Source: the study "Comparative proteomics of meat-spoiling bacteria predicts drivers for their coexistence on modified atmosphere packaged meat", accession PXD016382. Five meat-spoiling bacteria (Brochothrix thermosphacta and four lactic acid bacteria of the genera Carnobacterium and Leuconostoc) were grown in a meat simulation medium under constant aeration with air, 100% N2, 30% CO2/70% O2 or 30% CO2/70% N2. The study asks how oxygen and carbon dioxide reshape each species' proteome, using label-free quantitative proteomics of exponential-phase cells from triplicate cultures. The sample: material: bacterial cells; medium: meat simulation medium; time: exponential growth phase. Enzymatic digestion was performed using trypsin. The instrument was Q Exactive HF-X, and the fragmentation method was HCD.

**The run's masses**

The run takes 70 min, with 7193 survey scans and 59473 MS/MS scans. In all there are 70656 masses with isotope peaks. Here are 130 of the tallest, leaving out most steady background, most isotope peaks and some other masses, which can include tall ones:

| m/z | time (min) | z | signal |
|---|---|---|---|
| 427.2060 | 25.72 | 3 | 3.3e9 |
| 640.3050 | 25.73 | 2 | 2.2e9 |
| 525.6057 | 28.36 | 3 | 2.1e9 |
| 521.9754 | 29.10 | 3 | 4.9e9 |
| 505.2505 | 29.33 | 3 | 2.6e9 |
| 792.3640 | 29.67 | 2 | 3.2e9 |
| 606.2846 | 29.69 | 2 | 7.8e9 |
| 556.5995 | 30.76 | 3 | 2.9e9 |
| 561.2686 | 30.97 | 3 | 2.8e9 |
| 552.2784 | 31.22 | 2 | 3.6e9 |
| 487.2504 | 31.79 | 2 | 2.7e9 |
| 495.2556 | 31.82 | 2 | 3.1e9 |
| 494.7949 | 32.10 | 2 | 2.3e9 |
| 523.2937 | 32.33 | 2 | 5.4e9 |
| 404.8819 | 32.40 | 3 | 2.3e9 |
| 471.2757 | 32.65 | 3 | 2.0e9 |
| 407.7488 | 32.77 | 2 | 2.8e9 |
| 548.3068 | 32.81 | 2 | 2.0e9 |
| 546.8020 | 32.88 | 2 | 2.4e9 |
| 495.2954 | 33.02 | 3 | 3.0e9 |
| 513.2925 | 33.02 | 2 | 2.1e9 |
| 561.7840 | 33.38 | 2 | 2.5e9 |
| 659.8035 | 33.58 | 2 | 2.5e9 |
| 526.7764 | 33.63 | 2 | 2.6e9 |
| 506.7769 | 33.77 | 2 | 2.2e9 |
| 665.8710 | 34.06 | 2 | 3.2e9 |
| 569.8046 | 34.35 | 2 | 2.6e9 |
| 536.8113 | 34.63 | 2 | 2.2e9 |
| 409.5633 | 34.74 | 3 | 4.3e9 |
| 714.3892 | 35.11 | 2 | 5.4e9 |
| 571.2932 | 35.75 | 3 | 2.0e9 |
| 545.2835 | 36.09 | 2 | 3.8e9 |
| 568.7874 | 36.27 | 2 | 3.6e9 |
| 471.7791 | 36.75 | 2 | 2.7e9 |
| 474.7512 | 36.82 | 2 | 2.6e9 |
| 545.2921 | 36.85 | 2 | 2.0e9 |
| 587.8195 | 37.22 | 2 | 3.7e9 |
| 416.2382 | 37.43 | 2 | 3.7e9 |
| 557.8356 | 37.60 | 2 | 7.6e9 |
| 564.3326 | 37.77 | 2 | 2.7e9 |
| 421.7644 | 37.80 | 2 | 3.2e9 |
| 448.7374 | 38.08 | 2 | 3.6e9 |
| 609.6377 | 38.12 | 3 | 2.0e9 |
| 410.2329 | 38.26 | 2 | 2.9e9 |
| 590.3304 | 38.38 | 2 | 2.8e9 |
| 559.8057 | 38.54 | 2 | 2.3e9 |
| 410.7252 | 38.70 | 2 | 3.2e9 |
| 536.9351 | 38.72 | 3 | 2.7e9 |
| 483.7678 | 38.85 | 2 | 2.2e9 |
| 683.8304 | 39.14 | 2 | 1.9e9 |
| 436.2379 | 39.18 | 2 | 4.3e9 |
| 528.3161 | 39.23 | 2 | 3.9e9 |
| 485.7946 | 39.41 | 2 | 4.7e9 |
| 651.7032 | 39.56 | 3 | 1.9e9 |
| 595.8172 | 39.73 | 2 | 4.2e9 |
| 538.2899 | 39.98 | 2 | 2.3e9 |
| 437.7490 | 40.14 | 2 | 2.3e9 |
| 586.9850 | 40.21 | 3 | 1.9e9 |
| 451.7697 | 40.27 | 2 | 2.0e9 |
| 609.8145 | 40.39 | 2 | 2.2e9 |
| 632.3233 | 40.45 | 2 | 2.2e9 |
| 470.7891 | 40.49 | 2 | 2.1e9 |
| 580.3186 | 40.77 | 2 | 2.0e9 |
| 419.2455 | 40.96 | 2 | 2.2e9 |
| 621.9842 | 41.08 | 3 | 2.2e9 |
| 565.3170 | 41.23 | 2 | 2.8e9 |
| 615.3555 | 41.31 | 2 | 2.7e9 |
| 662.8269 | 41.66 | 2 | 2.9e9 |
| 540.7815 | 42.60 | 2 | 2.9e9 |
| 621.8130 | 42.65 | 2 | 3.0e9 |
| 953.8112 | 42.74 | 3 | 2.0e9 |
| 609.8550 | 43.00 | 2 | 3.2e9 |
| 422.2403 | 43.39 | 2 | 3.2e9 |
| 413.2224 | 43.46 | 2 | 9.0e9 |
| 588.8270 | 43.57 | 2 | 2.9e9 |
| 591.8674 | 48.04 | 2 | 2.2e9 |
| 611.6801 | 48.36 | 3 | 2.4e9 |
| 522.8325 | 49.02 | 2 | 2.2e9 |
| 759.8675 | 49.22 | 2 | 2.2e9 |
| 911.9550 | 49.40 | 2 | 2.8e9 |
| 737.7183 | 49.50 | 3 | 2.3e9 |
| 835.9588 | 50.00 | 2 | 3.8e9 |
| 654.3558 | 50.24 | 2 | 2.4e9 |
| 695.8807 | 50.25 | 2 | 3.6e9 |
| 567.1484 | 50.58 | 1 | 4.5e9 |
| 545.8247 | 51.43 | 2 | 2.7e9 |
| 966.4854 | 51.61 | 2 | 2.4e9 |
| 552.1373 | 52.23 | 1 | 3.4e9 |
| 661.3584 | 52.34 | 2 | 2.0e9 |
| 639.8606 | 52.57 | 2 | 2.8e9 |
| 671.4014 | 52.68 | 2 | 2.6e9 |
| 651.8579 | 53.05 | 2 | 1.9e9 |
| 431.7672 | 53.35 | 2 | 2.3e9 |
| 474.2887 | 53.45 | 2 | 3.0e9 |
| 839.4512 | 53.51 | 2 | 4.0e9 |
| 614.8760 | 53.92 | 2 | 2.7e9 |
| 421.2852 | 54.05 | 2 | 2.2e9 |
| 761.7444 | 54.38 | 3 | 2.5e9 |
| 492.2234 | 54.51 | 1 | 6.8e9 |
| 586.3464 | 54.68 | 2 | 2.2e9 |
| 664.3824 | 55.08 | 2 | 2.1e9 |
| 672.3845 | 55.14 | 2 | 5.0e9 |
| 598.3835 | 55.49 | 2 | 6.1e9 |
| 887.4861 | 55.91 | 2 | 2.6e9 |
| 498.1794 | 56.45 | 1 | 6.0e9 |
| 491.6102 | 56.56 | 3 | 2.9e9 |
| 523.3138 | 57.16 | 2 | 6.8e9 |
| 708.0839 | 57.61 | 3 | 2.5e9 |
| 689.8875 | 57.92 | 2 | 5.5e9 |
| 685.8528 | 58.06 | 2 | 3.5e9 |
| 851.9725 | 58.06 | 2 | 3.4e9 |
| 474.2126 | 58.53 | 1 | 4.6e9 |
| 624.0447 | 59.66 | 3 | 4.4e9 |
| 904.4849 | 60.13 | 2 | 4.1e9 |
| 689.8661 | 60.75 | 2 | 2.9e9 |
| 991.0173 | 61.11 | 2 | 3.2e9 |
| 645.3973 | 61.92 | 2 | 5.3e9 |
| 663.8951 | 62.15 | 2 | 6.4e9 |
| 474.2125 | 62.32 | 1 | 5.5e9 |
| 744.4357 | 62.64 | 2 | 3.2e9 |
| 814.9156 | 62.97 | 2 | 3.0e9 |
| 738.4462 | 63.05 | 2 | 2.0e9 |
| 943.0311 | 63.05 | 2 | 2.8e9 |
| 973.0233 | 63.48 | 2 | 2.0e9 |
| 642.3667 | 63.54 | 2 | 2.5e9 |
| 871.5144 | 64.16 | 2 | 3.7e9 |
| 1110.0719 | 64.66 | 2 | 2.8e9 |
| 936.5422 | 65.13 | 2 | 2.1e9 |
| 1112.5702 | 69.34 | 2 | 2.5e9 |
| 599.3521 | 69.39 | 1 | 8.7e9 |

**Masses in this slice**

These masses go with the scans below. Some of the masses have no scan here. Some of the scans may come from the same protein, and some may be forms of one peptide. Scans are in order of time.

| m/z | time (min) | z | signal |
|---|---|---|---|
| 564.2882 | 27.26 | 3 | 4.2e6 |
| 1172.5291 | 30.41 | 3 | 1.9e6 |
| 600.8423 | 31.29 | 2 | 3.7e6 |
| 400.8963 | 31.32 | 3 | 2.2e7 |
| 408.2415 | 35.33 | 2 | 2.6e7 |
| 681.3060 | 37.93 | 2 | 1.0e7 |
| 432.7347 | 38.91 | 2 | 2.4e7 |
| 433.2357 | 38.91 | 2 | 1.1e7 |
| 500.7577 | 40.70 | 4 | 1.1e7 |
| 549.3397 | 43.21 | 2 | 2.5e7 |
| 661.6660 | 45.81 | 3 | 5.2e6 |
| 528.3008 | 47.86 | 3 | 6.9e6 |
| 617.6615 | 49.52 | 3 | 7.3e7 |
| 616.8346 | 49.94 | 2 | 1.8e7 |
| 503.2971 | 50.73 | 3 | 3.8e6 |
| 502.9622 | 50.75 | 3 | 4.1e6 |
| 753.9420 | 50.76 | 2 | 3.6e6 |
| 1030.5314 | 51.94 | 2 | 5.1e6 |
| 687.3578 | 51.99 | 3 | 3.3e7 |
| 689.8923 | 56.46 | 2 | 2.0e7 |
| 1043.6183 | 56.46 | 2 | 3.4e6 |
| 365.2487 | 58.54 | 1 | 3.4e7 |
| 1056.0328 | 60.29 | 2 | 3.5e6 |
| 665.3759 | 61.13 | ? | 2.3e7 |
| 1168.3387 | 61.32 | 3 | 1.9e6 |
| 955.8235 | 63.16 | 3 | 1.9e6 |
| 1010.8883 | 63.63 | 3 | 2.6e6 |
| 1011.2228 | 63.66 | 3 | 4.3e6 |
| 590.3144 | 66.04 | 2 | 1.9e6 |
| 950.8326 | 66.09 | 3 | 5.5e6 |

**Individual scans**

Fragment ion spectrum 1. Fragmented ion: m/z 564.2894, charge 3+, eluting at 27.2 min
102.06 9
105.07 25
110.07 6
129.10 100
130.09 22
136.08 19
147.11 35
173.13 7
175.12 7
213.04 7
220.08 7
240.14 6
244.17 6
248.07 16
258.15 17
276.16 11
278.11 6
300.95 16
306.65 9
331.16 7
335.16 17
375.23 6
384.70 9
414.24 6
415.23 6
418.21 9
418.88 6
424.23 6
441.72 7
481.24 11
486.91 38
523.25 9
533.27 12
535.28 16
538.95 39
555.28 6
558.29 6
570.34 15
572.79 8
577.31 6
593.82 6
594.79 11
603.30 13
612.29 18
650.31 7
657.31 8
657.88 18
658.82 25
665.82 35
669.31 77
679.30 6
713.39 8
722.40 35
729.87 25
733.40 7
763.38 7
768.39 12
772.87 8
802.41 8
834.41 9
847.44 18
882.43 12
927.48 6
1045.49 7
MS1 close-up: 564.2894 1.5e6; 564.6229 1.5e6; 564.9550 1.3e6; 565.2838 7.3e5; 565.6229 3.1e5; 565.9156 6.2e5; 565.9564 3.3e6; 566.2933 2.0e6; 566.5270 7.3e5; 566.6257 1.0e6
Peptide: SC[+57.0215]EKRPVAMEQVEK
P(correct): 99%
Alternative assignments: n/a
From: Transcriptional repressor NrdR (nrdR, A0A2R7ZZ69)
Peaks accounted for: immonium E = 102.06; y1-H2O = 129.10; y1-NH3 = 130.09; y1 = 147.11; a2 = 220.08; b2 = 248.07; y2-H2O = 258.15; y2 = 276.16; b5++ = 331.16; y3 = 375.23; y13+++ = 535.28; precursor-H2O+++ = 558.29; y10++ = 593.82; b10++ = 594.79; b11-NH3++ = 650.31; y11++ = 657.88; b11++ = 658.82; y12-H2O++ = 713.39; y12++ = 722.40; y6 = 763.38; b13++ = 772.87; y13++ = 802.41; y7 = 834.41

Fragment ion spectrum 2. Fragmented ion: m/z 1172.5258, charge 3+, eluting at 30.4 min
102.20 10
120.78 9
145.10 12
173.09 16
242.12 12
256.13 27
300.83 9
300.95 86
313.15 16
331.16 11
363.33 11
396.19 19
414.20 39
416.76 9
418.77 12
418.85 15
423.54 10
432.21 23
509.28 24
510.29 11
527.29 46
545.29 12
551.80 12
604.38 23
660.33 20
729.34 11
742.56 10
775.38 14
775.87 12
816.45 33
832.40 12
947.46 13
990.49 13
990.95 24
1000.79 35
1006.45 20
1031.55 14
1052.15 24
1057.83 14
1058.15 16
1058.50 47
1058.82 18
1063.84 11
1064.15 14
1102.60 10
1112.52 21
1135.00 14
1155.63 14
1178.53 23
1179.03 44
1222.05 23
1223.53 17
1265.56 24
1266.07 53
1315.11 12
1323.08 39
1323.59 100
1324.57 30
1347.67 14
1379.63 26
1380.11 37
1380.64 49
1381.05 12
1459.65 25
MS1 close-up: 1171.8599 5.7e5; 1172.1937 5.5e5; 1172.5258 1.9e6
Peptide: not identified

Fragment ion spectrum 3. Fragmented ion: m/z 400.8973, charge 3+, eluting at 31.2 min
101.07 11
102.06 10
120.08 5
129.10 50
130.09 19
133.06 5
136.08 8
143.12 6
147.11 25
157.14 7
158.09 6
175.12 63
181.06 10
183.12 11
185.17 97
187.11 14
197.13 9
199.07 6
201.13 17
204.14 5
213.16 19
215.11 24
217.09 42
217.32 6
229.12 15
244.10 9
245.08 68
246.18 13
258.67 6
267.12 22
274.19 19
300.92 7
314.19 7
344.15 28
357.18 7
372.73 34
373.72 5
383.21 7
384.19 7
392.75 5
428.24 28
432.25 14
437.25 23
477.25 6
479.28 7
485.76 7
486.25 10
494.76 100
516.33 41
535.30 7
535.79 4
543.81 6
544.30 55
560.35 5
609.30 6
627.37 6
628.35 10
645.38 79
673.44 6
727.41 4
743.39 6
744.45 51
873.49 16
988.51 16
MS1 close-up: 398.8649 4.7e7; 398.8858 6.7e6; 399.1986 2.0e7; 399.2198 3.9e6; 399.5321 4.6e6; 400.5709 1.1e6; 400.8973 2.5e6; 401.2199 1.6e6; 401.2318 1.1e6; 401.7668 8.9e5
Peptide: IVDEVENKVR
P(correct): 99%
Alternative assignments: n/a
From: Transcriptional repressor NrdR (nrdR, A0A2R7ZZ69)
Peaks accounted for: immonium E = 102.06; y1-NH3 = 158.09; y1 = 175.12; a2 = 185.17; int. VD-CO = 187.11; int. EV-CO = 201.13; b2 = 213.16; int. VD = 215.11; int. DE-CO = 217.09; int. EV = 229.12; int. EN = 244.10; int. DE = 245.08; y4++ = 258.67; y2 = 274.19; y5-H2O++ = 314.19; int. VDE = 344.15; y6++ = 372.73; y7-H2O++ = 428.24; y7++ = 437.25; y8-H2O++ = 485.76; y8-NH3++ = 486.25; y8++ = 494.76; y4 = 516.33; y9-H2O++ = 535.30; y9-NH3++ = 535.79; y9++ = 544.30; y5-H2O = 627.37; y5-NH3 = 628.35; y5 = 645.38; y6 = 744.45; y7 = 873.49; y8 = 988.51

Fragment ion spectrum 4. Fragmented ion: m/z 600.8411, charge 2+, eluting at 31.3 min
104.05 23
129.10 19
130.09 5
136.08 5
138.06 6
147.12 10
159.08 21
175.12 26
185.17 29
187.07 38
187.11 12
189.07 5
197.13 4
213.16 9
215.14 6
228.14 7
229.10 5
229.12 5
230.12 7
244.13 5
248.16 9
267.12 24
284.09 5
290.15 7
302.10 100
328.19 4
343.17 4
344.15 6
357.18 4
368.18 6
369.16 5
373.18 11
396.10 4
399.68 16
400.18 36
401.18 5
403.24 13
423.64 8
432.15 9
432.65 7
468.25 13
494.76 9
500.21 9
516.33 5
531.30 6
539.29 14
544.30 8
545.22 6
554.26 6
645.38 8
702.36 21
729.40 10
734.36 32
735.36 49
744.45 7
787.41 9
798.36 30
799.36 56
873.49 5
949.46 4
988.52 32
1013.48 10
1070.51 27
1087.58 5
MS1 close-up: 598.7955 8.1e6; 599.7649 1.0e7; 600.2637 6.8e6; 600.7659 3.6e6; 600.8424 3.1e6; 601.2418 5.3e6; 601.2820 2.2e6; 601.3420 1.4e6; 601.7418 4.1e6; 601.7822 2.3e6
The same neutral mass as scan 3, at another charge and at about the same time. Shared peaks include that scan's y1, y4, y5, y6, y7, y8, y8++ and y9++.
Peptide: IVDEVENKVR
P(correct): 99%
Alternative assignments: n/a
From: Transcriptional repressor NrdR (nrdR, A0A2R7ZZ69)
Peaks accounted for: y1 = 175.12; a2 = 185.17; b2 = 213.16; b3 = 328.19; y8++ = 494.76; y4 = 516.33; y9++ = 544.30; y5 = 645.38; y6 = 744.45; y7 = 873.49; y8 = 988.52; y9 = 1087.58

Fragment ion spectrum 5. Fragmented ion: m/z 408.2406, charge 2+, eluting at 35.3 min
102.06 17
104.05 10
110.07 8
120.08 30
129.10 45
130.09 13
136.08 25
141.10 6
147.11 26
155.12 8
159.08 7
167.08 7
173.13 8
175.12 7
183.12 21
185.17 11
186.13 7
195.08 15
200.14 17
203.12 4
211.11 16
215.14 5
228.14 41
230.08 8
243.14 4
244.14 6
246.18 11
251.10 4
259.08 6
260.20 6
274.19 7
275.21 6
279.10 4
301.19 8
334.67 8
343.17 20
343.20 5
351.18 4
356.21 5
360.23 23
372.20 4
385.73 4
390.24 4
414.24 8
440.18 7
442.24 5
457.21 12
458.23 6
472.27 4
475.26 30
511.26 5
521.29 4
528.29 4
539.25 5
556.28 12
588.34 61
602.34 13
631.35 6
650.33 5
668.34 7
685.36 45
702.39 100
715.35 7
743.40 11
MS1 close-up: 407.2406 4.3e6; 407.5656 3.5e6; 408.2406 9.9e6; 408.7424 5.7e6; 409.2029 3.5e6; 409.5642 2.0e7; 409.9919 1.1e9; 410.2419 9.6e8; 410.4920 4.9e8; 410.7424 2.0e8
Peptide: LNDINVK
P(correct): 98%
Alternative assignments: n/a
From: Transglutaminase family protein (RAK27_00225, A0AAW9JTR6)
Peaks accounted for: y1-H2O = 129.10; y1-NH3 = 130.09; y1 = 147.11; a2 = 200.14; b2-NH3 = 211.11; b2 = 228.14; int. ND = 230.08; y2 = 246.18; b3 = 343.17; y3-NH3 = 343.20; y3 = 360.23; int. DINV = 442.24; int. NDIN = 457.21; y5 = 588.34; y6-NH3 = 685.36; y6 = 702.39

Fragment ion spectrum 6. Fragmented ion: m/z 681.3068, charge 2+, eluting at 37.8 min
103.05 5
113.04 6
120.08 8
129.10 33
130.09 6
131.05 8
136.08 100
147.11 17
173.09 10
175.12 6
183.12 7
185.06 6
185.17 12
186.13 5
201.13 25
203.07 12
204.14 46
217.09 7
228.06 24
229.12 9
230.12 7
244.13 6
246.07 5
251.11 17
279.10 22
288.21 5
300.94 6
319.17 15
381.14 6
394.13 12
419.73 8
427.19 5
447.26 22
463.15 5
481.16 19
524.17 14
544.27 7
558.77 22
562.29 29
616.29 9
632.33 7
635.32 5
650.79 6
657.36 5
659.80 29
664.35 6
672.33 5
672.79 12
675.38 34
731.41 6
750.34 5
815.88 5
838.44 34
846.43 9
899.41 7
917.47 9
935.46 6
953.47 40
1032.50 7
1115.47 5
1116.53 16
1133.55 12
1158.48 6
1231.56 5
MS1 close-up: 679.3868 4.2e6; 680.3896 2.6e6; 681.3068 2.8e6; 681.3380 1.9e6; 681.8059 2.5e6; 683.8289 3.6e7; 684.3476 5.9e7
Peptide: LSM[+15.9949]YDKSSDDGK
P(correct): 65%
Alternative assignments: n/a
From: Bacteriocin immunity protein (KII88_04630, A0AB35FYX0, Leuconostoc gelidum), if the peptide is right
Peaks accounted for: y1-H2O = 129.10; y1-NH3 = 130.09; immonium Y = 136.08; y1 = 147.11; b2-H2O = 183.12; y2-H2O = 186.13; b2 = 201.13; y2 = 204.14; y3 = 319.17; b10 = 1158.48

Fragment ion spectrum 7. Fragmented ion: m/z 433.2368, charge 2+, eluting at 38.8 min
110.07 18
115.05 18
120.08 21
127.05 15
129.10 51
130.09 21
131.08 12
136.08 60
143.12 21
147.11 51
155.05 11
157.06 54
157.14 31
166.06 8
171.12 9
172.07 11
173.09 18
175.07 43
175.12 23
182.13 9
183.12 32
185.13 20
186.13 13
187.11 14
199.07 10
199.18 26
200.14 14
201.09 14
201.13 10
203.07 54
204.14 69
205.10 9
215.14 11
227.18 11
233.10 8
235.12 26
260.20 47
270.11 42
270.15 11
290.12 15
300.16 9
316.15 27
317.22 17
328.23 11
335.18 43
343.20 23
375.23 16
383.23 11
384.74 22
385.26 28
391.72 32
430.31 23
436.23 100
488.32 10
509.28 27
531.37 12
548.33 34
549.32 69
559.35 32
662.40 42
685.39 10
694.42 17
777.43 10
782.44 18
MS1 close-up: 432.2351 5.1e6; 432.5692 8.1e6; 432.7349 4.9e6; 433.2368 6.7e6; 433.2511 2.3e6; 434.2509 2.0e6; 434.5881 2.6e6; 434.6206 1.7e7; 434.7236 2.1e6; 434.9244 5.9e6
Peptide: SDLITMGK with an M+1 precursor
P(correct): 99%
Alternative assignments: n/a
From: Gamma-glutamyl phosphate reductase (proA, A0A7Z8D065)
Peaks accounted for: y1-H2O = 129.10; y1-NH3 = 130.09; y1 = 147.11; a2 = 175.07; y2-H2O = 186.13; y2-NH3 = 187.11; b2 = 203.07; y2 = 204.14; int. TMG = 290.12; b3 = 316.15; int. LIT = 328.23; y3 = 335.18; y4 = 436.23; y5 = 549.32; y6 = 662.40; y7 = 777.43

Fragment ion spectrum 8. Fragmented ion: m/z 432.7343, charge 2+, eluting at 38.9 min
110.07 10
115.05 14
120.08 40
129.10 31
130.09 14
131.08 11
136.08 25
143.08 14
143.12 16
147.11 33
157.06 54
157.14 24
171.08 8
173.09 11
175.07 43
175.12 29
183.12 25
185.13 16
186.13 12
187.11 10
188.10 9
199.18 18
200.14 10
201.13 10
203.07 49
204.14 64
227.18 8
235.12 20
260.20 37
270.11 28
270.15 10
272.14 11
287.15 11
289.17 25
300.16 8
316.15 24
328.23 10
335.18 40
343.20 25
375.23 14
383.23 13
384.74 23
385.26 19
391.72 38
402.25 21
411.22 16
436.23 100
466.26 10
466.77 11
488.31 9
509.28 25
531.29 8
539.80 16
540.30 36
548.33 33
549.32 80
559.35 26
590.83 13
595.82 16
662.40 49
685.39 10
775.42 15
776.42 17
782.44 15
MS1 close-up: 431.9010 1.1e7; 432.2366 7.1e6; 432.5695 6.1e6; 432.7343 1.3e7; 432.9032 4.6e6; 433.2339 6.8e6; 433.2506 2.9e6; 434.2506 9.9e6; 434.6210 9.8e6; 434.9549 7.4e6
Peptide: SDLITMGK
P(correct): 99%
Alternative assignments: n/a
From: Gamma-glutamyl phosphate reductase (proA, A0A7Z8D065)
Peaks accounted for: y1-H2O = 129.10; y1-NH3 = 130.09; y1 = 147.11; a2 = 175.07; y2-H2O = 186.13; y2-NH3 = 187.11; b2 = 203.07; y2 = 204.14; b3 = 316.15; int. LIT = 328.23; y3 = 335.18; y4 = 436.23; y5 = 549.32; y6 = 662.40

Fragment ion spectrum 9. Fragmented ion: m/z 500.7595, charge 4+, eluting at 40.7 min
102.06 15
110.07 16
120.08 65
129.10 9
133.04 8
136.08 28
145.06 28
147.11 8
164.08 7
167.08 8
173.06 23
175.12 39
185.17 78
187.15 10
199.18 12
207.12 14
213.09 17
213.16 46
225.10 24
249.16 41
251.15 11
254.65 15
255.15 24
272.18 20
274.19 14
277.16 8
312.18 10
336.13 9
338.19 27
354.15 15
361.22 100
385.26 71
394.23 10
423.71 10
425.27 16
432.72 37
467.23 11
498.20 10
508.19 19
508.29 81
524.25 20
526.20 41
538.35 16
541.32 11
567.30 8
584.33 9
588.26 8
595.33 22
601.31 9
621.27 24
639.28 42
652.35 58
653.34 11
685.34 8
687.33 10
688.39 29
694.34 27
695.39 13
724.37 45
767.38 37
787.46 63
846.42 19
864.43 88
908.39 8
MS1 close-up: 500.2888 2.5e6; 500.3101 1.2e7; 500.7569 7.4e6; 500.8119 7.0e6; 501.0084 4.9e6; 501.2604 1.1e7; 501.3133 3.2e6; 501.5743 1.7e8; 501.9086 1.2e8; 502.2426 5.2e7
Peptide: C[+57.0215]SRPSVC[+57.0215]NSAETLLIHR
P(correct): 90%
Alternative assignments: n/a
From: Gamma-glutamyl phosphate reductase (proA, A0A7Z8D065)
Peaks accounted for: immonium E = 102.06; immonium H = 110.07; a1 = 133.04; y1 = 175.12; y2 = 312.18; y3 = 425.27; y4 = 538.35; b5 = 588.26; b6 = 687.33

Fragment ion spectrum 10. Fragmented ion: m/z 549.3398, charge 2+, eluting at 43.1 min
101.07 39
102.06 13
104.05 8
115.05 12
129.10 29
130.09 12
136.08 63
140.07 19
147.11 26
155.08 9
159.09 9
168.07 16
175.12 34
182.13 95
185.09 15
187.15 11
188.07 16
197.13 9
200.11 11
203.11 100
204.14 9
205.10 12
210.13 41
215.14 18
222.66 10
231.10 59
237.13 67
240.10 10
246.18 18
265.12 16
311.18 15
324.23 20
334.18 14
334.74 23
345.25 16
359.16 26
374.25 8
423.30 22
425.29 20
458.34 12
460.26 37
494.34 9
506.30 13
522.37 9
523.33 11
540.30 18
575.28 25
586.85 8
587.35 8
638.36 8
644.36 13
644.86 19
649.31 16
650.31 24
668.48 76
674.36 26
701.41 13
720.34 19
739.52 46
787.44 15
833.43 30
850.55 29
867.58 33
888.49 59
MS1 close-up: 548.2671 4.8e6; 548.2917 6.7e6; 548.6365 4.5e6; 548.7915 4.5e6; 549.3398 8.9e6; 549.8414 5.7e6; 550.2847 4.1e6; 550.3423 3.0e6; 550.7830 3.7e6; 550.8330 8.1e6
Peptide: TEQAPLLVVK
P(correct): 99%
Alternative assignments: n/a
From: Transcriptional repressor NrdR (nrdR, A0A2R7ZZ69)
Peaks accounted for: immonium Q = 101.07; immonium E = 102.06; y1-H2O = 129.10; y1-NH3 = 130.09; y1 = 147.11; a2 = 203.11; b2 = 231.10; y2 = 246.18; int. PLL = 324.23; y6++ = 334.74; y3 = 345.25; b3 = 359.16; int. PLLV = 423.30; y4 = 458.34; int. PLLVV = 522.37; y6 = 668.48; y7 = 739.52; y8-NH3 = 850.55; y8 = 867.58

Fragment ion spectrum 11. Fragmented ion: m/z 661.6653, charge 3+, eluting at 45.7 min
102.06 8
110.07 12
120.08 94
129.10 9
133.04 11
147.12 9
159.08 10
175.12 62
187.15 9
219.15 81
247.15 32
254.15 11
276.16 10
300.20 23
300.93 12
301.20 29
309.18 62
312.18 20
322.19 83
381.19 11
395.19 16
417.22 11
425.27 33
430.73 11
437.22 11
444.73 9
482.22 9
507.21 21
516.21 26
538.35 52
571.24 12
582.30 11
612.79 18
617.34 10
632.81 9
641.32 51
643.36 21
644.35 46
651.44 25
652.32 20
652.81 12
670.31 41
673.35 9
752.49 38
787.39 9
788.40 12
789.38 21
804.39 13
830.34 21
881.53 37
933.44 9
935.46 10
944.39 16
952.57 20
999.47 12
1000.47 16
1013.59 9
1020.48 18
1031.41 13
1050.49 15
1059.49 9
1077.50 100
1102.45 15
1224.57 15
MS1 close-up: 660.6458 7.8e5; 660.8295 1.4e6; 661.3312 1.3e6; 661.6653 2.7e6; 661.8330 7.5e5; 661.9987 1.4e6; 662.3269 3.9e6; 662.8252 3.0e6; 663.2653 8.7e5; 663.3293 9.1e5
Relative to scan 9, the neutral mass is about 17.03 Da lighter. Recurring here: scan 9's y1, y2, y3 and y4. Moved by the same mass: scan 9's b5 to 571.24, b6 to 670.31.
Peptide: C[+39.9949]SRPSVC[+57.0215]NSAETLLIHR
P(correct): 70%
Alternative assignments: n/a
From: Gamma-glutamyl phosphate reductase (proA, A0A7Z8D065), if the peptide is right
Peaks accounted for: immonium E = 102.06; immonium H = 110.07; immonium C(cam) = 133.04; y1 = 175.12; y2 = 312.18; y3 = 425.27; b9-H2O++ = 507.21; b9++ = 516.21; y4 = 538.35; b5 = 571.24; y5 = 651.44; b6 = 670.31; y6 = 752.49; b7 = 830.34; y7 = 881.53; b8 = 944.39; y8 = 952.57; b9 = 1031.41; b10 = 1102.45

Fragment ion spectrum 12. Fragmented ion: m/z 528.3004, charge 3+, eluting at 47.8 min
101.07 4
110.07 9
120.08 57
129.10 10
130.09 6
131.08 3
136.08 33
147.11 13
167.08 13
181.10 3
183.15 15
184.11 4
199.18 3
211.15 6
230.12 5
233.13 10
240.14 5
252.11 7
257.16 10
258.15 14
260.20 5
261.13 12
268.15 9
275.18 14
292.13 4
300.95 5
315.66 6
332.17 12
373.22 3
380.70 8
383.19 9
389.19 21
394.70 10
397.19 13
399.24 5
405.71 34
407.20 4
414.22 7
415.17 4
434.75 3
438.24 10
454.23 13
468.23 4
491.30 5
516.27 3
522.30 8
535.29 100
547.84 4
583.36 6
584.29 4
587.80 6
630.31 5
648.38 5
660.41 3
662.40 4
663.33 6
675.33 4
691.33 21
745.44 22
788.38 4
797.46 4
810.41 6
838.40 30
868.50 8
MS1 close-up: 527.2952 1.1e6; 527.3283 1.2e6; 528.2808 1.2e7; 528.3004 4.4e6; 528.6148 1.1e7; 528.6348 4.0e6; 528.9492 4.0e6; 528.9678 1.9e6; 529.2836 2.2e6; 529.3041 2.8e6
Peptide: QMSAALIAHDATIIK
P(correct): 90%
Alternative assignments: n/a
From: Gamma-glutamyl phosphate reductase (proA, A0A7Z8D065)
Peaks accounted for: a1 = 101.07; immonium H = 110.07; y1-H2O = 129.10; y1-NH3 = 130.09; y1 = 147.11; y2 = 260.20; y7++ = 399.24; y8++ = 434.75; y9++ = 491.30; precursor-H2O+++ = 522.30; y10++ = 547.84; y11++ = 583.36; b6-H2O = 584.29; y6 = 660.41; y13++ = 662.40; y7 = 797.46; y8 = 868.50

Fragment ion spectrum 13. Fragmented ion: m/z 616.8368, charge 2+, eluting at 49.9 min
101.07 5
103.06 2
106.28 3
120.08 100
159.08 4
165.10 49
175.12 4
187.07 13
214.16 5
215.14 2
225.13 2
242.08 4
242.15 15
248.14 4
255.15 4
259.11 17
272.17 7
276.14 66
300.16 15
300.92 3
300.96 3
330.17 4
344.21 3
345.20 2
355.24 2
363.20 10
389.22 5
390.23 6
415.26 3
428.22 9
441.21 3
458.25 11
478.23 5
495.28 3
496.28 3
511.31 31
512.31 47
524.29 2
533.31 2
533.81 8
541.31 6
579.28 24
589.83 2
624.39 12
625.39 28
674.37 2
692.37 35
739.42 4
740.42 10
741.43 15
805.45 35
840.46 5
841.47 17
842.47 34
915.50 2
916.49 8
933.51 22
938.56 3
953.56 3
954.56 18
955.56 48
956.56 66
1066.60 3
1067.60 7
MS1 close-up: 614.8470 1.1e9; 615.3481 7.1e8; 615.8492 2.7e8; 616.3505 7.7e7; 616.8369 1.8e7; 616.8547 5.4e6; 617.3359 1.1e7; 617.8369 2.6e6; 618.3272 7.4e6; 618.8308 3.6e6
Peptide: DAIQLITDTSR
P(correct): 99%
Alternative assignments: n/a
From: Gamma-glutamyl phosphate reductase (proA, A0A7Z8D065)
Peaks accounted for: immonium Q = 101.07; a2 = 159.08; y1 = 175.12; b2 = 187.07; b3 = 300.16; int. ITD = 330.17; int. IQL = 355.24; y3 = 363.20; b4 = 428.22; y8-H2O++ = 458.25; y4 = 478.23; b5 = 541.31; y5 = 579.28; y6 = 692.37; y7 = 805.45; y8-H2O = 915.50; y8-NH3 = 916.49; y8 = 933.51

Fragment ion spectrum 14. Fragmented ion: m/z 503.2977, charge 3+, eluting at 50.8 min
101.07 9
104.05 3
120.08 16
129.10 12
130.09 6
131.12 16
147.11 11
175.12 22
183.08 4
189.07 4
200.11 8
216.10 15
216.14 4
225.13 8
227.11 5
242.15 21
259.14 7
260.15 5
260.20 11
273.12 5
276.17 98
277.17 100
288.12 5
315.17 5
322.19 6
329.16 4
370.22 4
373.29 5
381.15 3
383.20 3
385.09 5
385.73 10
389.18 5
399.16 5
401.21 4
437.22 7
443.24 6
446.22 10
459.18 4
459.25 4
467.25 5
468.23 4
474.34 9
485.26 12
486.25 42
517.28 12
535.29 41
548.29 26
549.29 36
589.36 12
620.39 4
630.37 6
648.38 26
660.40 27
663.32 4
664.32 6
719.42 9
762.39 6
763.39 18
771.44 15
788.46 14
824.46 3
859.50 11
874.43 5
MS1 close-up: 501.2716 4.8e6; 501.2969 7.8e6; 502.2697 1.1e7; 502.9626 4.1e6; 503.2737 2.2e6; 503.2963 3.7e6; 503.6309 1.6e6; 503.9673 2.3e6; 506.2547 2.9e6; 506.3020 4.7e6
Peptide: KSATFLAQADTLLK with an M+1 precursor
P(correct): 99%
Alternative assignments: n/a
From: Gamma-glutamyl phosphate reductase (proA, A0A7Z8D065)
Peaks accounted for: immonium Q = 101.07; immonium F = 120.08; y1-H2O = 129.10; y1-NH3 = 130.09; y1 = 147.11; b2 = 216.14; b5-H2O++ = 259.14; y2 = 260.20; int. ADT = 288.12; y6-NH3++ = 322.19; b4-H2O = 370.22; y3 = 373.29; y7-H2O++ = 385.73; int. ADTL = 401.21; y4 = 474.34; b5-H2O = 517.28; b5 = 535.29; y5 = 589.36; a6 = 620.39; b6-H2O = 630.37; b6 = 648.38; y6 = 660.40; b7 = 719.42; y7-NH3 = 771.44; y7 = 788.46; y8 = 859.50

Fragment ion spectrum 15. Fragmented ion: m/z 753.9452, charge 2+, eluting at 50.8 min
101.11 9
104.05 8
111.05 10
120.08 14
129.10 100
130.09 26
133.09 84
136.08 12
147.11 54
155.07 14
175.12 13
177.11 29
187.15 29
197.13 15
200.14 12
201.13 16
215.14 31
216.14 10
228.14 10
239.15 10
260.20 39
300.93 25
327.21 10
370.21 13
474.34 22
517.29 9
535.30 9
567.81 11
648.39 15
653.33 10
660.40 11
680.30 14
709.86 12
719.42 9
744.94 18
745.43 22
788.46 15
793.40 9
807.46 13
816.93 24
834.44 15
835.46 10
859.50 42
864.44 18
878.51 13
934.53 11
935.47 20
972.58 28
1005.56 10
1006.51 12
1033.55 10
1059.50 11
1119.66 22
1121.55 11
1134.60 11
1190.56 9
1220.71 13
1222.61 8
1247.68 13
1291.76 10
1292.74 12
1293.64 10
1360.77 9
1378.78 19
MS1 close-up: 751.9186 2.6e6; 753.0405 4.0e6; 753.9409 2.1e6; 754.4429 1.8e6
Peptide: KSATFLAQADTLLK
P(correct): 90%
Alternative assignments: n/a
From: Gamma-glutamyl phosphate reductase (proA, A0A7Z8D065)
Peaks accounted for: a1 = 101.11; immonium F = 120.08; y1-H2O = 129.10; y1-NH3 = 130.09; y1 = 147.11; b2 = 216.14; y2 = 260.20; b4-H2O = 370.21; y4 = 474.34; b5-H2O = 517.29; b5 = 535.30; b11++ = 567.81; b6 = 648.39; y6 = 660.40; b7 = 719.42; precursor-H2O++ = 744.94; precursor-NH3++ = 745.43; y7 = 788.46; y8 = 859.50; y9 = 972.58; b10 = 1033.55; y10 = 1119.66; b11 = 1134.60; y11 = 1220.71; b12 = 1247.68; b13 = 1360.77; y13 = 1378.78

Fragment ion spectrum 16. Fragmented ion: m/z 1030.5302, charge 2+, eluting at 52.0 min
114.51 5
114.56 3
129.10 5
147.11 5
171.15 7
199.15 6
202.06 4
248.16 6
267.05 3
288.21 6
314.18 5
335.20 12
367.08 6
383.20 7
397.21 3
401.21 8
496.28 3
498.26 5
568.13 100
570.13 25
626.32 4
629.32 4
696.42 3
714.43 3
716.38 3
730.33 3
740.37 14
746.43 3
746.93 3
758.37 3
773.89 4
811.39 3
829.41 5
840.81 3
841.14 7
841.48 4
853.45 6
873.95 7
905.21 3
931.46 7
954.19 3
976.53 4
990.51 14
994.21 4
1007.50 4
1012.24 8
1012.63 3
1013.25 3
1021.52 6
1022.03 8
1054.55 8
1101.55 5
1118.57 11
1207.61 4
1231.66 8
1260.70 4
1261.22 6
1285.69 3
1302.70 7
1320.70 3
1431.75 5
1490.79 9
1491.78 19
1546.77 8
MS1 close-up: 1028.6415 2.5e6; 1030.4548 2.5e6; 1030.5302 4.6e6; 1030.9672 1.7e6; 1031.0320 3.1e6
Peptide: VVDSIDEAIQHINQYSTK
P(correct): 99%
Alternative assignments: n/a
From: a variant or close relative of Gamma-glutamyl phosphate reductase (proA, A0A7Z8D065)
Peaks accounted for: y1-H2O = 129.10; y1 = 147.11; a2 = 171.15; b2 = 199.15; y2 = 248.16; b3 = 314.18; y3 = 335.20; b4-H2O = 383.20; b4 = 401.21; b5-H2O = 496.28; y5 = 626.32; b6 = 629.32; y12++ = 716.38; y6 = 740.37; b7 = 758.37; y13++ = 773.89; b8-H2O = 811.39; b8 = 829.41; y7 = 853.45; y15++ = 873.95; y16++ = 931.46; y8 = 990.51; precursor-H2O++ = 1021.52; precursor-NH3++ = 1022.03; y9-NH3 = 1101.55; y9 = 1118.57; b11 = 1207.61; y10 = 1231.66; y11 = 1302.70; b12 = 1320.70; y12 = 1431.75; y13 = 1546.77

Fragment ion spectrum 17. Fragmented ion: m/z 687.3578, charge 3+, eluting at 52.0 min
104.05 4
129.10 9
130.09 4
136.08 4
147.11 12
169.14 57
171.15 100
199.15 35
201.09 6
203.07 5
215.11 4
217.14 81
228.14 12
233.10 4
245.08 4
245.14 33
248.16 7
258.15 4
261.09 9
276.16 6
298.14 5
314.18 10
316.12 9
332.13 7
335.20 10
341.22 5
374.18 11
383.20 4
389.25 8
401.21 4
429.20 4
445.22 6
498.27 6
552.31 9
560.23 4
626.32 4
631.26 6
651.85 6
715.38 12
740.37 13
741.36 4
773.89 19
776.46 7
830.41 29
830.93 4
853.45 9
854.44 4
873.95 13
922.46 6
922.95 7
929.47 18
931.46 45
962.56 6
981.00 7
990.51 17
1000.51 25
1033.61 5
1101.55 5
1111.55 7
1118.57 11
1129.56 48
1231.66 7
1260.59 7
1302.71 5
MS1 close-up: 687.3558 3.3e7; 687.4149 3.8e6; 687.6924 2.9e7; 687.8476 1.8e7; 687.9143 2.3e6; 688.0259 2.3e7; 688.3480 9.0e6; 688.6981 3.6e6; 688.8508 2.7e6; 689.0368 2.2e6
Same neutral mass as scan 16, in a different charge state and at about the same time. The peaks in common include scan 16's y6, y7, y8, y9, y10, y13++, y15++ and y16++.
Peptide: VVDSIDEAIQHINQYSTK
P(correct): 99%
Alternative assignments: n/a
From: a variant or close relative of Gamma-glutamyl phosphate reductase (proA, A0A7Z8D065)
Peaks accounted for: y1-H2O = 129.10; y1-NH3 = 130.09; immonium Y = 136.08; y1 = 147.11; a2 = 171.15; b2 = 199.15; int. EA = 201.09; int. DS = 203.07; int. VD = 215.11; int. IN = 228.14; int. DE = 245.08; y2 = 248.16; b3 = 314.18; int. DEA = 316.12; y3 = 335.20; b4-H2O = 383.20; b4 = 401.21; int. IDEA = 429.20; y5 = 626.32; y11++ = 651.85; y6 = 740.37; y13++ = 773.89; y7 = 853.45; b15-H2O++ = 854.44; y15++ = 873.95; y16-H2O++ = 922.46; y16-NH3++ = 922.95; y16++ = 931.46; y17++ = 981.00; y8 = 990.51; y9-NH3 = 1101.55; y9 = 1118.57; y10 = 1231.66
Further peaks fit a co-eluting peptide: LMEAVDYYLEK, 2+, precursor 687.35. Ions: b2 = 245.14; y2 = 276.16; b3 = 374.18; y3 = 389.25; b4 = 445.22; y4 = 552.31; y5 = 715.38; y6 = 830.41; y7 = 929.47; y8 = 1000.51; y9 = 1129.56; y10 = 1260.59

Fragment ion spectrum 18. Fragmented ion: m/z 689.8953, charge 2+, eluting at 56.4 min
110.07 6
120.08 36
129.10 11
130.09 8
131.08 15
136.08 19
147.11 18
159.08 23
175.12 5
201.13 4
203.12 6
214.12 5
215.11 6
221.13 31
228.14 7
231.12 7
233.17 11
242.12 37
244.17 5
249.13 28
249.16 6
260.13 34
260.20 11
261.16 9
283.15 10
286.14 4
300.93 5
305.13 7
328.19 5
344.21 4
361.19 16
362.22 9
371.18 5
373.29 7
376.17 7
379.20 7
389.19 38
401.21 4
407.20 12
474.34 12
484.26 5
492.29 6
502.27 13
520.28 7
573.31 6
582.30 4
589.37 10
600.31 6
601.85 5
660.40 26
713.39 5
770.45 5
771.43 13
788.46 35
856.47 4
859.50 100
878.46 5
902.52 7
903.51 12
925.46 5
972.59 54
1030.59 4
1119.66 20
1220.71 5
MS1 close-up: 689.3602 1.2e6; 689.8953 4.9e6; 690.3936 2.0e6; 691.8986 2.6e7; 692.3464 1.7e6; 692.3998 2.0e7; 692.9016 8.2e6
Against scan 15, this peptide measures about 128.10 Da lighter. Recurring here: scan 15's y2, y4, y6, y7, y8, y9, y10 and y11. Moved by the same mass: that scan's b5 to 407.20 (b4 here), b6 to 520.28 (b5 here).
Peptide: SATFLAQADTLLK
P(correct): 99%
Alternative assignments: n/a
From: Gamma-glutamyl phosphate reductase (proA, A0A7Z8D065)
Peaks accounted for: immonium F = 120.08; y1-H2O = 129.10; y1-NH3 = 130.09; a2 = 131.08; y1 = 147.11; b2 = 159.08; int. TF-CO = 221.13; int. TF-H2O = 231.12; int. FL-CO = 233.17; b3-H2O = 242.12; int. TF = 249.13; b3 = 260.13; y2 = 260.20; int. FL = 261.16; y3 = 373.29; a4 = 379.20; b4-H2O = 389.19; int. ADTL = 401.21; b4 = 407.20; y4 = 474.34; a5 = 492.29; b5-H2O = 502.27; b5 = 520.28; b6-H2O = 573.31; y5 = 589.37; y11-H2O++ = 601.85; y6 = 660.40; y7-H2O = 770.45; y7-NH3 = 771.43; y7 = 788.46; y8 = 859.50; y9 = 972.59; y10 = 1119.66; y11 = 1220.71

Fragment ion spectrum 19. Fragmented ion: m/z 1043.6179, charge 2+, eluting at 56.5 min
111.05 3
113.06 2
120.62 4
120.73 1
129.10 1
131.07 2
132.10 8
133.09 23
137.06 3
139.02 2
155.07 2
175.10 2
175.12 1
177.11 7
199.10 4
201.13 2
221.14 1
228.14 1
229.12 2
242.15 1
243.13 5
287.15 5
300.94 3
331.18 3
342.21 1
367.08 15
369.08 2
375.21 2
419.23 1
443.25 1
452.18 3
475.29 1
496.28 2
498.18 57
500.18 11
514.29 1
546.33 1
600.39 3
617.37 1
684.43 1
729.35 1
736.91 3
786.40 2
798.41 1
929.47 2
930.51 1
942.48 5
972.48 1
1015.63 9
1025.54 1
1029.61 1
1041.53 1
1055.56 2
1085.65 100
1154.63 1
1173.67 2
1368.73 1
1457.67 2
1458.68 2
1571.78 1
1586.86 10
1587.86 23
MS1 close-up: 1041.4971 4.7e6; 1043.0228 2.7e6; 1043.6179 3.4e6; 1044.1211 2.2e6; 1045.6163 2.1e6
Peptide: no peptide assigned

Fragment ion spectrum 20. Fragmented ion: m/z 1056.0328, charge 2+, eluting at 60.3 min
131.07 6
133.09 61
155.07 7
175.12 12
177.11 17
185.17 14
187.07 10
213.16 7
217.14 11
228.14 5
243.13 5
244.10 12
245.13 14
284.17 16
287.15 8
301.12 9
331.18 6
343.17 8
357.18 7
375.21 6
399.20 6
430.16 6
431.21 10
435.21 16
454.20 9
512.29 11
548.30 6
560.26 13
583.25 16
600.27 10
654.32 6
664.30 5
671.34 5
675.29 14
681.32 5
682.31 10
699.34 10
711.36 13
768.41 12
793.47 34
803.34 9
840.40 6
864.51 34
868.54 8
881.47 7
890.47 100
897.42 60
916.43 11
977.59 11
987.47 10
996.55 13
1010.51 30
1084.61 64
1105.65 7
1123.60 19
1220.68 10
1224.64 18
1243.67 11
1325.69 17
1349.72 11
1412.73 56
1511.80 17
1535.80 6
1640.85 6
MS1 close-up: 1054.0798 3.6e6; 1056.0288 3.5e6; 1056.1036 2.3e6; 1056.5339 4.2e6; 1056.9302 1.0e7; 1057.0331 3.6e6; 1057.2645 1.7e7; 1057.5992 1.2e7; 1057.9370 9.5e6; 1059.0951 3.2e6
Peptide: GLGENEVSTTLIGEYIMER
P(correct): 99%
Alternative assignments: n/a
From: Transcriptional repressor NrdR (nrdR, A0A2R7ZZ69)
Peaks accounted for: y1 = 175.12; b3 = 228.14; int. GEN = 301.12; int. NEV = 343.17; b4 = 357.18; int. GENE = 430.16; y3 = 435.21; b5-NH3 = 454.20; y4 = 548.30; b6-NH3 = 583.25; b6 = 600.27; a7 = 671.34; b7-NH3 = 682.31; b7 = 699.34; y5 = 711.36; y6 = 840.40; y7 = 897.42; y8 = 1010.51; y9 = 1123.60; y10 = 1224.64; y11 = 1325.69; y12 = 1412.73; y13 = 1511.80; y14 = 1640.85

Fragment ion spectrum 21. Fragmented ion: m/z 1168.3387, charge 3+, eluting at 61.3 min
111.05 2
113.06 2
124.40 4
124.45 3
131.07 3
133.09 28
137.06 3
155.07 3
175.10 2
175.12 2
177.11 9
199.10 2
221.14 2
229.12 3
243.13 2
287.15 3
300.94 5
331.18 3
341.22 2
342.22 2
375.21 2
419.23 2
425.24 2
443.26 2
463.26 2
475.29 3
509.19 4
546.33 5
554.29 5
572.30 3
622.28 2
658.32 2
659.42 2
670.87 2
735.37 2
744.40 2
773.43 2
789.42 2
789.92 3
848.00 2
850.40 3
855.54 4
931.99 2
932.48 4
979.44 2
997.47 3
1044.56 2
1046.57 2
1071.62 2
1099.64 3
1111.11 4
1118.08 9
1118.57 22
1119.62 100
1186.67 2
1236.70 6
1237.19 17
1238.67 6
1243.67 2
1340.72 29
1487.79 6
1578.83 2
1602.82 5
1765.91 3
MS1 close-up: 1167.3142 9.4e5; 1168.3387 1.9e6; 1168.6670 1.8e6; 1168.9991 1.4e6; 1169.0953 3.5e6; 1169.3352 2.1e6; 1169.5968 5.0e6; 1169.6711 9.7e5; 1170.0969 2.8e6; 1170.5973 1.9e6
Peptide: no reliable match

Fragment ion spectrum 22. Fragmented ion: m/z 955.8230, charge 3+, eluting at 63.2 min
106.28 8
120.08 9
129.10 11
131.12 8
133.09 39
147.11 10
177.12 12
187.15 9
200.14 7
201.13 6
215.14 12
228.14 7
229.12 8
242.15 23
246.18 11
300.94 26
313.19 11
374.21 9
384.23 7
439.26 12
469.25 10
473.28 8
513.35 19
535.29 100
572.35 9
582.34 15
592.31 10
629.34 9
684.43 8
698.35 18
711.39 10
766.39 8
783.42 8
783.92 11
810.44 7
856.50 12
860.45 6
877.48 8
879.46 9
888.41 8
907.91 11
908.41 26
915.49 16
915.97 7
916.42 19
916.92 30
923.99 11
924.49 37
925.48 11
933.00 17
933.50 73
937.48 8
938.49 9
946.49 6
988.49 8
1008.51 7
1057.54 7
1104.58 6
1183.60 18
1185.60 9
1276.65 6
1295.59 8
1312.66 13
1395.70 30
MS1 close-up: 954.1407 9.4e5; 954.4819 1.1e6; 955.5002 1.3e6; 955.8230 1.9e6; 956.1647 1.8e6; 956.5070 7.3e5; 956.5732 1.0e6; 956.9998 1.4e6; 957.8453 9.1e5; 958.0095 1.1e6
Peptide: IQAM[+15.9949]AQ[+0.9840]GLLDVAELPDPIGHVSEMWK
P(correct): 40%
Alternative assignments: IQAM[+15.9949]AQGLLDVAELPDPIGHVSEMWK with an M+1 precursor [20%]
From: a variant or close relative of Gamma-glutamyl phosphate reductase (proA, A0A7Z8D065), if the peptide is right
Peaks accounted for, taking the likeliest candidate: y1-H2O = 129.10; y1 = 147.11; b2 = 242.15; b3 = 313.19; y10++ = 592.31; y12++ = 698.35; y10 = 1183.60; y24++ = 1312.66; y12 = 1395.70

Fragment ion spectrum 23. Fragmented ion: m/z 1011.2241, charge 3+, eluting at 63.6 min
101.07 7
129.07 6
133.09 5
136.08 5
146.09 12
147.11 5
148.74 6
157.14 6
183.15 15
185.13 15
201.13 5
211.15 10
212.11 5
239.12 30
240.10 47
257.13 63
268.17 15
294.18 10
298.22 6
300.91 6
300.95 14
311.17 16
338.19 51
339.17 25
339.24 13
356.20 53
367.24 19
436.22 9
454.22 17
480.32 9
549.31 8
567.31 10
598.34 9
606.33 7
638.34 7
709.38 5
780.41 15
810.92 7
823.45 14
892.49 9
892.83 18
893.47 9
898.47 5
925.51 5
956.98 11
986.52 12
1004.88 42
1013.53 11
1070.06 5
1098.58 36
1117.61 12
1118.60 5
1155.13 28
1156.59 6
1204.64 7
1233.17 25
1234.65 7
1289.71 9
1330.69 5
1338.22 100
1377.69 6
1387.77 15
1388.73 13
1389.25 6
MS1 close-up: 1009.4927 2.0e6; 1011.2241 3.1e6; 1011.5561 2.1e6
Peptide: QQVPLGVIGIIYESRPNVTADAAALC[+57.0215]FK with an M+1 precursor
P(correct): 99%
Alternative assignments: n/a
From: Gamma-glutamyl phosphate reductase (proA, A0A7Z8D065)
Peaks accounted for: a1 = 101.07; immonium Y = 136.08; y1 = 147.11; int. AL-CO = 157.14; int. PL-CO = 183.15; int. AL = 185.13; int. VT = 201.13; int. PL = 211.15; int. PN = 212.11; b2-H2O = 239.12; b2-NH3 = 240.10; b2 = 257.13; int. PLG = 268.17; y2 = 294.18; int. PNV = 311.17; b3-H2O = 338.19; b3-NH3 = 339.17; b3 = 356.20; int. VPLG = 367.24; b4-NH3 = 436.22; y3 = 454.22; int. PLGVI = 480.32; b5-NH3 = 549.31; y4 = 567.31; b6-NH3 = 606.33; y5 = 638.34; y6 = 709.38; y7 = 780.41; y15++ = 810.92; y25+++ = 892.49; y25+++ isotope = 892.83; y17++ = 956.98; precursor-H2O+++ = 1004.88; y18++ = 1013.53; y19++ = 1070.06; y20++ = 1098.58; b21-NH3++ = 1117.61; y21++ = 1155.13; y22++ = 1204.64; y23++ = 1233.17; y24++ = 1289.71; y25++ = 1338.22; y13 = 1377.69; y26++ = 1387.77

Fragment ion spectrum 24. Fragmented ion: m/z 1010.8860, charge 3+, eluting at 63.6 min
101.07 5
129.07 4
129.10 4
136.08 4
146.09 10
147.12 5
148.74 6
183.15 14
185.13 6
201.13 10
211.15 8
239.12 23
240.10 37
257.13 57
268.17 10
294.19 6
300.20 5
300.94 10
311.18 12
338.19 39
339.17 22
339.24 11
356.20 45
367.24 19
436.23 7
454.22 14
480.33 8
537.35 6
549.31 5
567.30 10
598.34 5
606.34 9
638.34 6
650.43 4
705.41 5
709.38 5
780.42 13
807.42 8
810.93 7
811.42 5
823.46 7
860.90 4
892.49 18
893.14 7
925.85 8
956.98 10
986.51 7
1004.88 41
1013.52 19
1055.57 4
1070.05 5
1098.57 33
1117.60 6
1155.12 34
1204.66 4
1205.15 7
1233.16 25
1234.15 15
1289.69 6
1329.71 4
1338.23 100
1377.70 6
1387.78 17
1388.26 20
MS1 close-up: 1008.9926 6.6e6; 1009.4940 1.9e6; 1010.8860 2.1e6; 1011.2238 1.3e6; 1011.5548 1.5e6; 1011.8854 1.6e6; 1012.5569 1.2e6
Peptide: QQVPLGVIGIIYESRPNVTADAAALC[+57.0215]FK
P(correct): 99%
Alternative assignments: n/a
From: Gamma-glutamyl phosphate reductase (proA, A0A7Z8D065)
Peaks accounted for: a1 = 101.07; y1-H2O = 129.10; immonium Y = 136.08; y1 = 147.12; int. PL-CO = 183.15; int. AL = 185.13; int. VT = 201.13; int. PL = 211.15; b2-H2O = 239.12; b2-NH3 = 240.10; b2 = 257.13; int. PLG = 268.17; y2 = 294.19; int. PNV = 311.18; b3-H2O = 338.19; b3-NH3 = 339.17; b3 = 356.20; int. VPLG = 367.24; b4-NH3 = 436.23; y3 = 454.22; int. PLGVI = 480.33; int. PLGVIG = 537.35; b5-NH3 = 549.31; y4 = 567.30; b6-NH3 = 606.34; y5 = 638.34; b7-NH3 = 705.41; y6 = 709.38; y7 = 780.42; y15++ = 810.93; y25+++ = 892.49; y17++ = 956.98; precursor-H2O+++ = 1004.88; y18++ = 1013.52; y19++ = 1070.05; y20++ = 1098.57; b21-NH3++ = 1117.60; y21++ = 1155.12; y22++ = 1204.66; y22++ isotope = 1205.15; y23++ = 1233.16; y24++ = 1289.69; y25-NH3++ = 1329.71; y25++ = 1338.23; y13 = 1377.70; y26++ = 1387.78

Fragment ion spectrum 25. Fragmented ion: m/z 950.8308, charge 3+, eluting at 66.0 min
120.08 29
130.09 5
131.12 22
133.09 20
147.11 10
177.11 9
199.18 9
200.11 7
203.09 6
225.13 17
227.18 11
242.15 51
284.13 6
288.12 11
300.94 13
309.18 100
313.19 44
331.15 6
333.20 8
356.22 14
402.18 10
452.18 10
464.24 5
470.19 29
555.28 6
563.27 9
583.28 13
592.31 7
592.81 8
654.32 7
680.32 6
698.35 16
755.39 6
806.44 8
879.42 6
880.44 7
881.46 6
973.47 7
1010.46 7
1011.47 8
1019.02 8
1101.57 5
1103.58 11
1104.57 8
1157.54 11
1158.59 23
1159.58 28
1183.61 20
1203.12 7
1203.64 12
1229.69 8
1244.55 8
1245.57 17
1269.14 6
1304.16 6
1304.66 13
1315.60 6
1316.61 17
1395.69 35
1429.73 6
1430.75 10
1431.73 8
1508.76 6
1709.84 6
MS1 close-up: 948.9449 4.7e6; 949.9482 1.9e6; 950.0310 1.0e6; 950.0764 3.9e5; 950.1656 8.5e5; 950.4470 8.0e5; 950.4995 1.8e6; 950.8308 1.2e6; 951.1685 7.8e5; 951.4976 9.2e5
Peptide: IQAMAQGLLDVAELPDPIGHVSEMWK with an M+2 precursor
P(correct): 70%
Alternative assignments: IQAMAQ[+0.9840]GLLDVAELPDPIGHVSEMWK with an M+1 precursor [15%]
From: a variant or close relative of Gamma-glutamyl phosphate reductase (proA, A0A7Z8D065)
Peaks accounted for, taking the likeliest candidate: y1-NH3 = 130.09; y1 = 147.11; b2-NH3 = 225.13; b2 = 242.15; b3 = 313.19; int. QAM = 331.15; y2 = 333.20; int. QAMA = 402.18; y3 = 464.24; y10++ = 592.31; y10++ isotope = 592.81; y5 = 680.32; y12++ = 698.35; y8 = 973.47; y20++ = 1103.58; y21-H2O++ = 1158.59; y10 = 1183.61; y22++ = 1203.12; y24++ = 1304.16; y24++ isotope = 1304.66; y12 = 1395.69; y13 = 1508.76

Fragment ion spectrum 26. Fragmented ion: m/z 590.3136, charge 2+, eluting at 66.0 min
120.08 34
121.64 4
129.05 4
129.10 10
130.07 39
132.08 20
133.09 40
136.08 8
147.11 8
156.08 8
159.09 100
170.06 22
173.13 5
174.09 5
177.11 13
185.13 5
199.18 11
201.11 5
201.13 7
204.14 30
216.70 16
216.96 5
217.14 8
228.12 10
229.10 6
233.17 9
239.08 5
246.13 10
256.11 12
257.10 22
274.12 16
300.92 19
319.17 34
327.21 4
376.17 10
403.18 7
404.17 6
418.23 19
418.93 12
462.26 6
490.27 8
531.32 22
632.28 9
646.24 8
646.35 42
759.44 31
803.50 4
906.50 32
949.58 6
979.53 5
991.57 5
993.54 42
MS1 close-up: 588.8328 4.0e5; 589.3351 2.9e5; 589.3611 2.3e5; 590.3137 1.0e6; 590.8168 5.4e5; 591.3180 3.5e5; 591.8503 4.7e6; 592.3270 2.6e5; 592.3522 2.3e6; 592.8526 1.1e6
Peptide: WSFLDLVDGK
P(correct): 99%
Alternative assignments: n/a
From: DUF975 domain-containing protein (CKN69_12525, A0A2R8A1M5)
Peaks accounted for: immonium F = 120.08; y1-H2O = 129.10; y1 = 147.11; immonium W = 159.09; y2 = 204.14; a2 = 246.13; b2-H2O = 256.11; b2 = 274.12; y3 = 319.17; b3-H2O = 403.18; y4 = 418.23; y5 = 531.32; y6 = 646.35; y7 = 759.44; y8 = 906.50; y9 = 993.54

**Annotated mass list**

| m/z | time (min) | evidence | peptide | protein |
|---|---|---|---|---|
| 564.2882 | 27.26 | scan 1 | SC[+57.0215]EKRPVAMEQVEK | nrdR |
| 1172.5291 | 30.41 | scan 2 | unassigned | - |
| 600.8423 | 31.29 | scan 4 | IVDEVENKVR | nrdR |
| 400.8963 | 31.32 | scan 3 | IVDEVENKVR | nrdR |
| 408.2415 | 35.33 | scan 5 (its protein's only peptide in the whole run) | LNDINVK | Transglutaminase family protein (A0AAW9JTR6) (rests on one peptide) |
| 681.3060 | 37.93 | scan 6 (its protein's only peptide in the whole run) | LSM[+15.9949]YDKSSDDGK (uncertain) | Bacteriocin immunity protein (A0AB35FYX0), if the peptide is right (rests on one peptide) |
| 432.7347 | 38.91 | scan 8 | SDLITMGK | proA |
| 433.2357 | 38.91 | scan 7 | SDLITMGK with an M+1 precursor | proA |
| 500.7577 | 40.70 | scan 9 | C[+57.0215]SRPSVC[+57.0215]NSAETLLIHR | proA |
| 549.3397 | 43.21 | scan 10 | TEQAPLLVVK | nrdR |
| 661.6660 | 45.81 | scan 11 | C[+39.9949]SRPSVC[+57.0215]NSAETLLIHR (uncertain) | proA, if the peptide is right |
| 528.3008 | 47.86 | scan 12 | QMSAALIAHDATIIK | proA |
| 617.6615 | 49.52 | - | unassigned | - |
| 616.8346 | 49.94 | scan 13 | DAIQLITDTSR | proA |
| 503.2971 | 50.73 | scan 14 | KSATFLAQADTLLK with an M+1 precursor | proA |
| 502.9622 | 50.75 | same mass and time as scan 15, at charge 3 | KSATFLAQADTLLK | proA |
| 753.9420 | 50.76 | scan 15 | KSATFLAQADTLLK | proA |
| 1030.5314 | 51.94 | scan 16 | VVDSIDEAIQHINQYSTK | a variant or close relative of proA |
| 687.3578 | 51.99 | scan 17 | VVDSIDEAIQHINQYSTK | a variant or close relative of proA |
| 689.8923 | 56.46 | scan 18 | SATFLAQADTLLK | proA |
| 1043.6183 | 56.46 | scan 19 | unassigned | - |
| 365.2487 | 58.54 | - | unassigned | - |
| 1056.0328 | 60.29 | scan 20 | GLGENEVSTTLIGEYIMER | nrdR |
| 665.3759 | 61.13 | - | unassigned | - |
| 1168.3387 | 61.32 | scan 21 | unassigned | - |
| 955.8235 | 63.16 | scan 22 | IQAM[+15.9949]AQ[+0.9840]GLLDVAELPDPIGHVSEMWK (only a guess) | a variant or close relative of proA, if the peptide is right |
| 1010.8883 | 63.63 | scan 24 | QQVPLGVIGIIYESRPNVTADAAALC[+57.0215]FK | proA |
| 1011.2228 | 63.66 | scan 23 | QQVPLGVIGIIYESRPNVTADAAALC[+57.0215]FK with an M+1 precursor | proA |
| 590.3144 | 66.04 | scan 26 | WSFLDLVDGK | DUF975 domain-containing protein (A0A2R8A1M5) |
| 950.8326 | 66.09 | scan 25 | IQAMAQGLLDVAELPDPIGHVSEMWK with an M+2 precursor (uncertain) | a variant or close relative of proA |

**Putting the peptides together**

- Scans 1, 3, 4, 10 and 20: 4 peptides of Transcriptional repressor NrdR (nrdR, A0A2R7ZZ69). These scans cover residues 44-53 and 73-115 of its 152 residues.
- Scans 7, 8, 9, 12, 13, 14, 15, 16, 17, 18, 23, 24 and 25: 9 peptides of Gamma-glutamyl phosphate reductase (proA, A0A7Z8D065) or of its close relatives. Scans 11 and 22 may belong here too.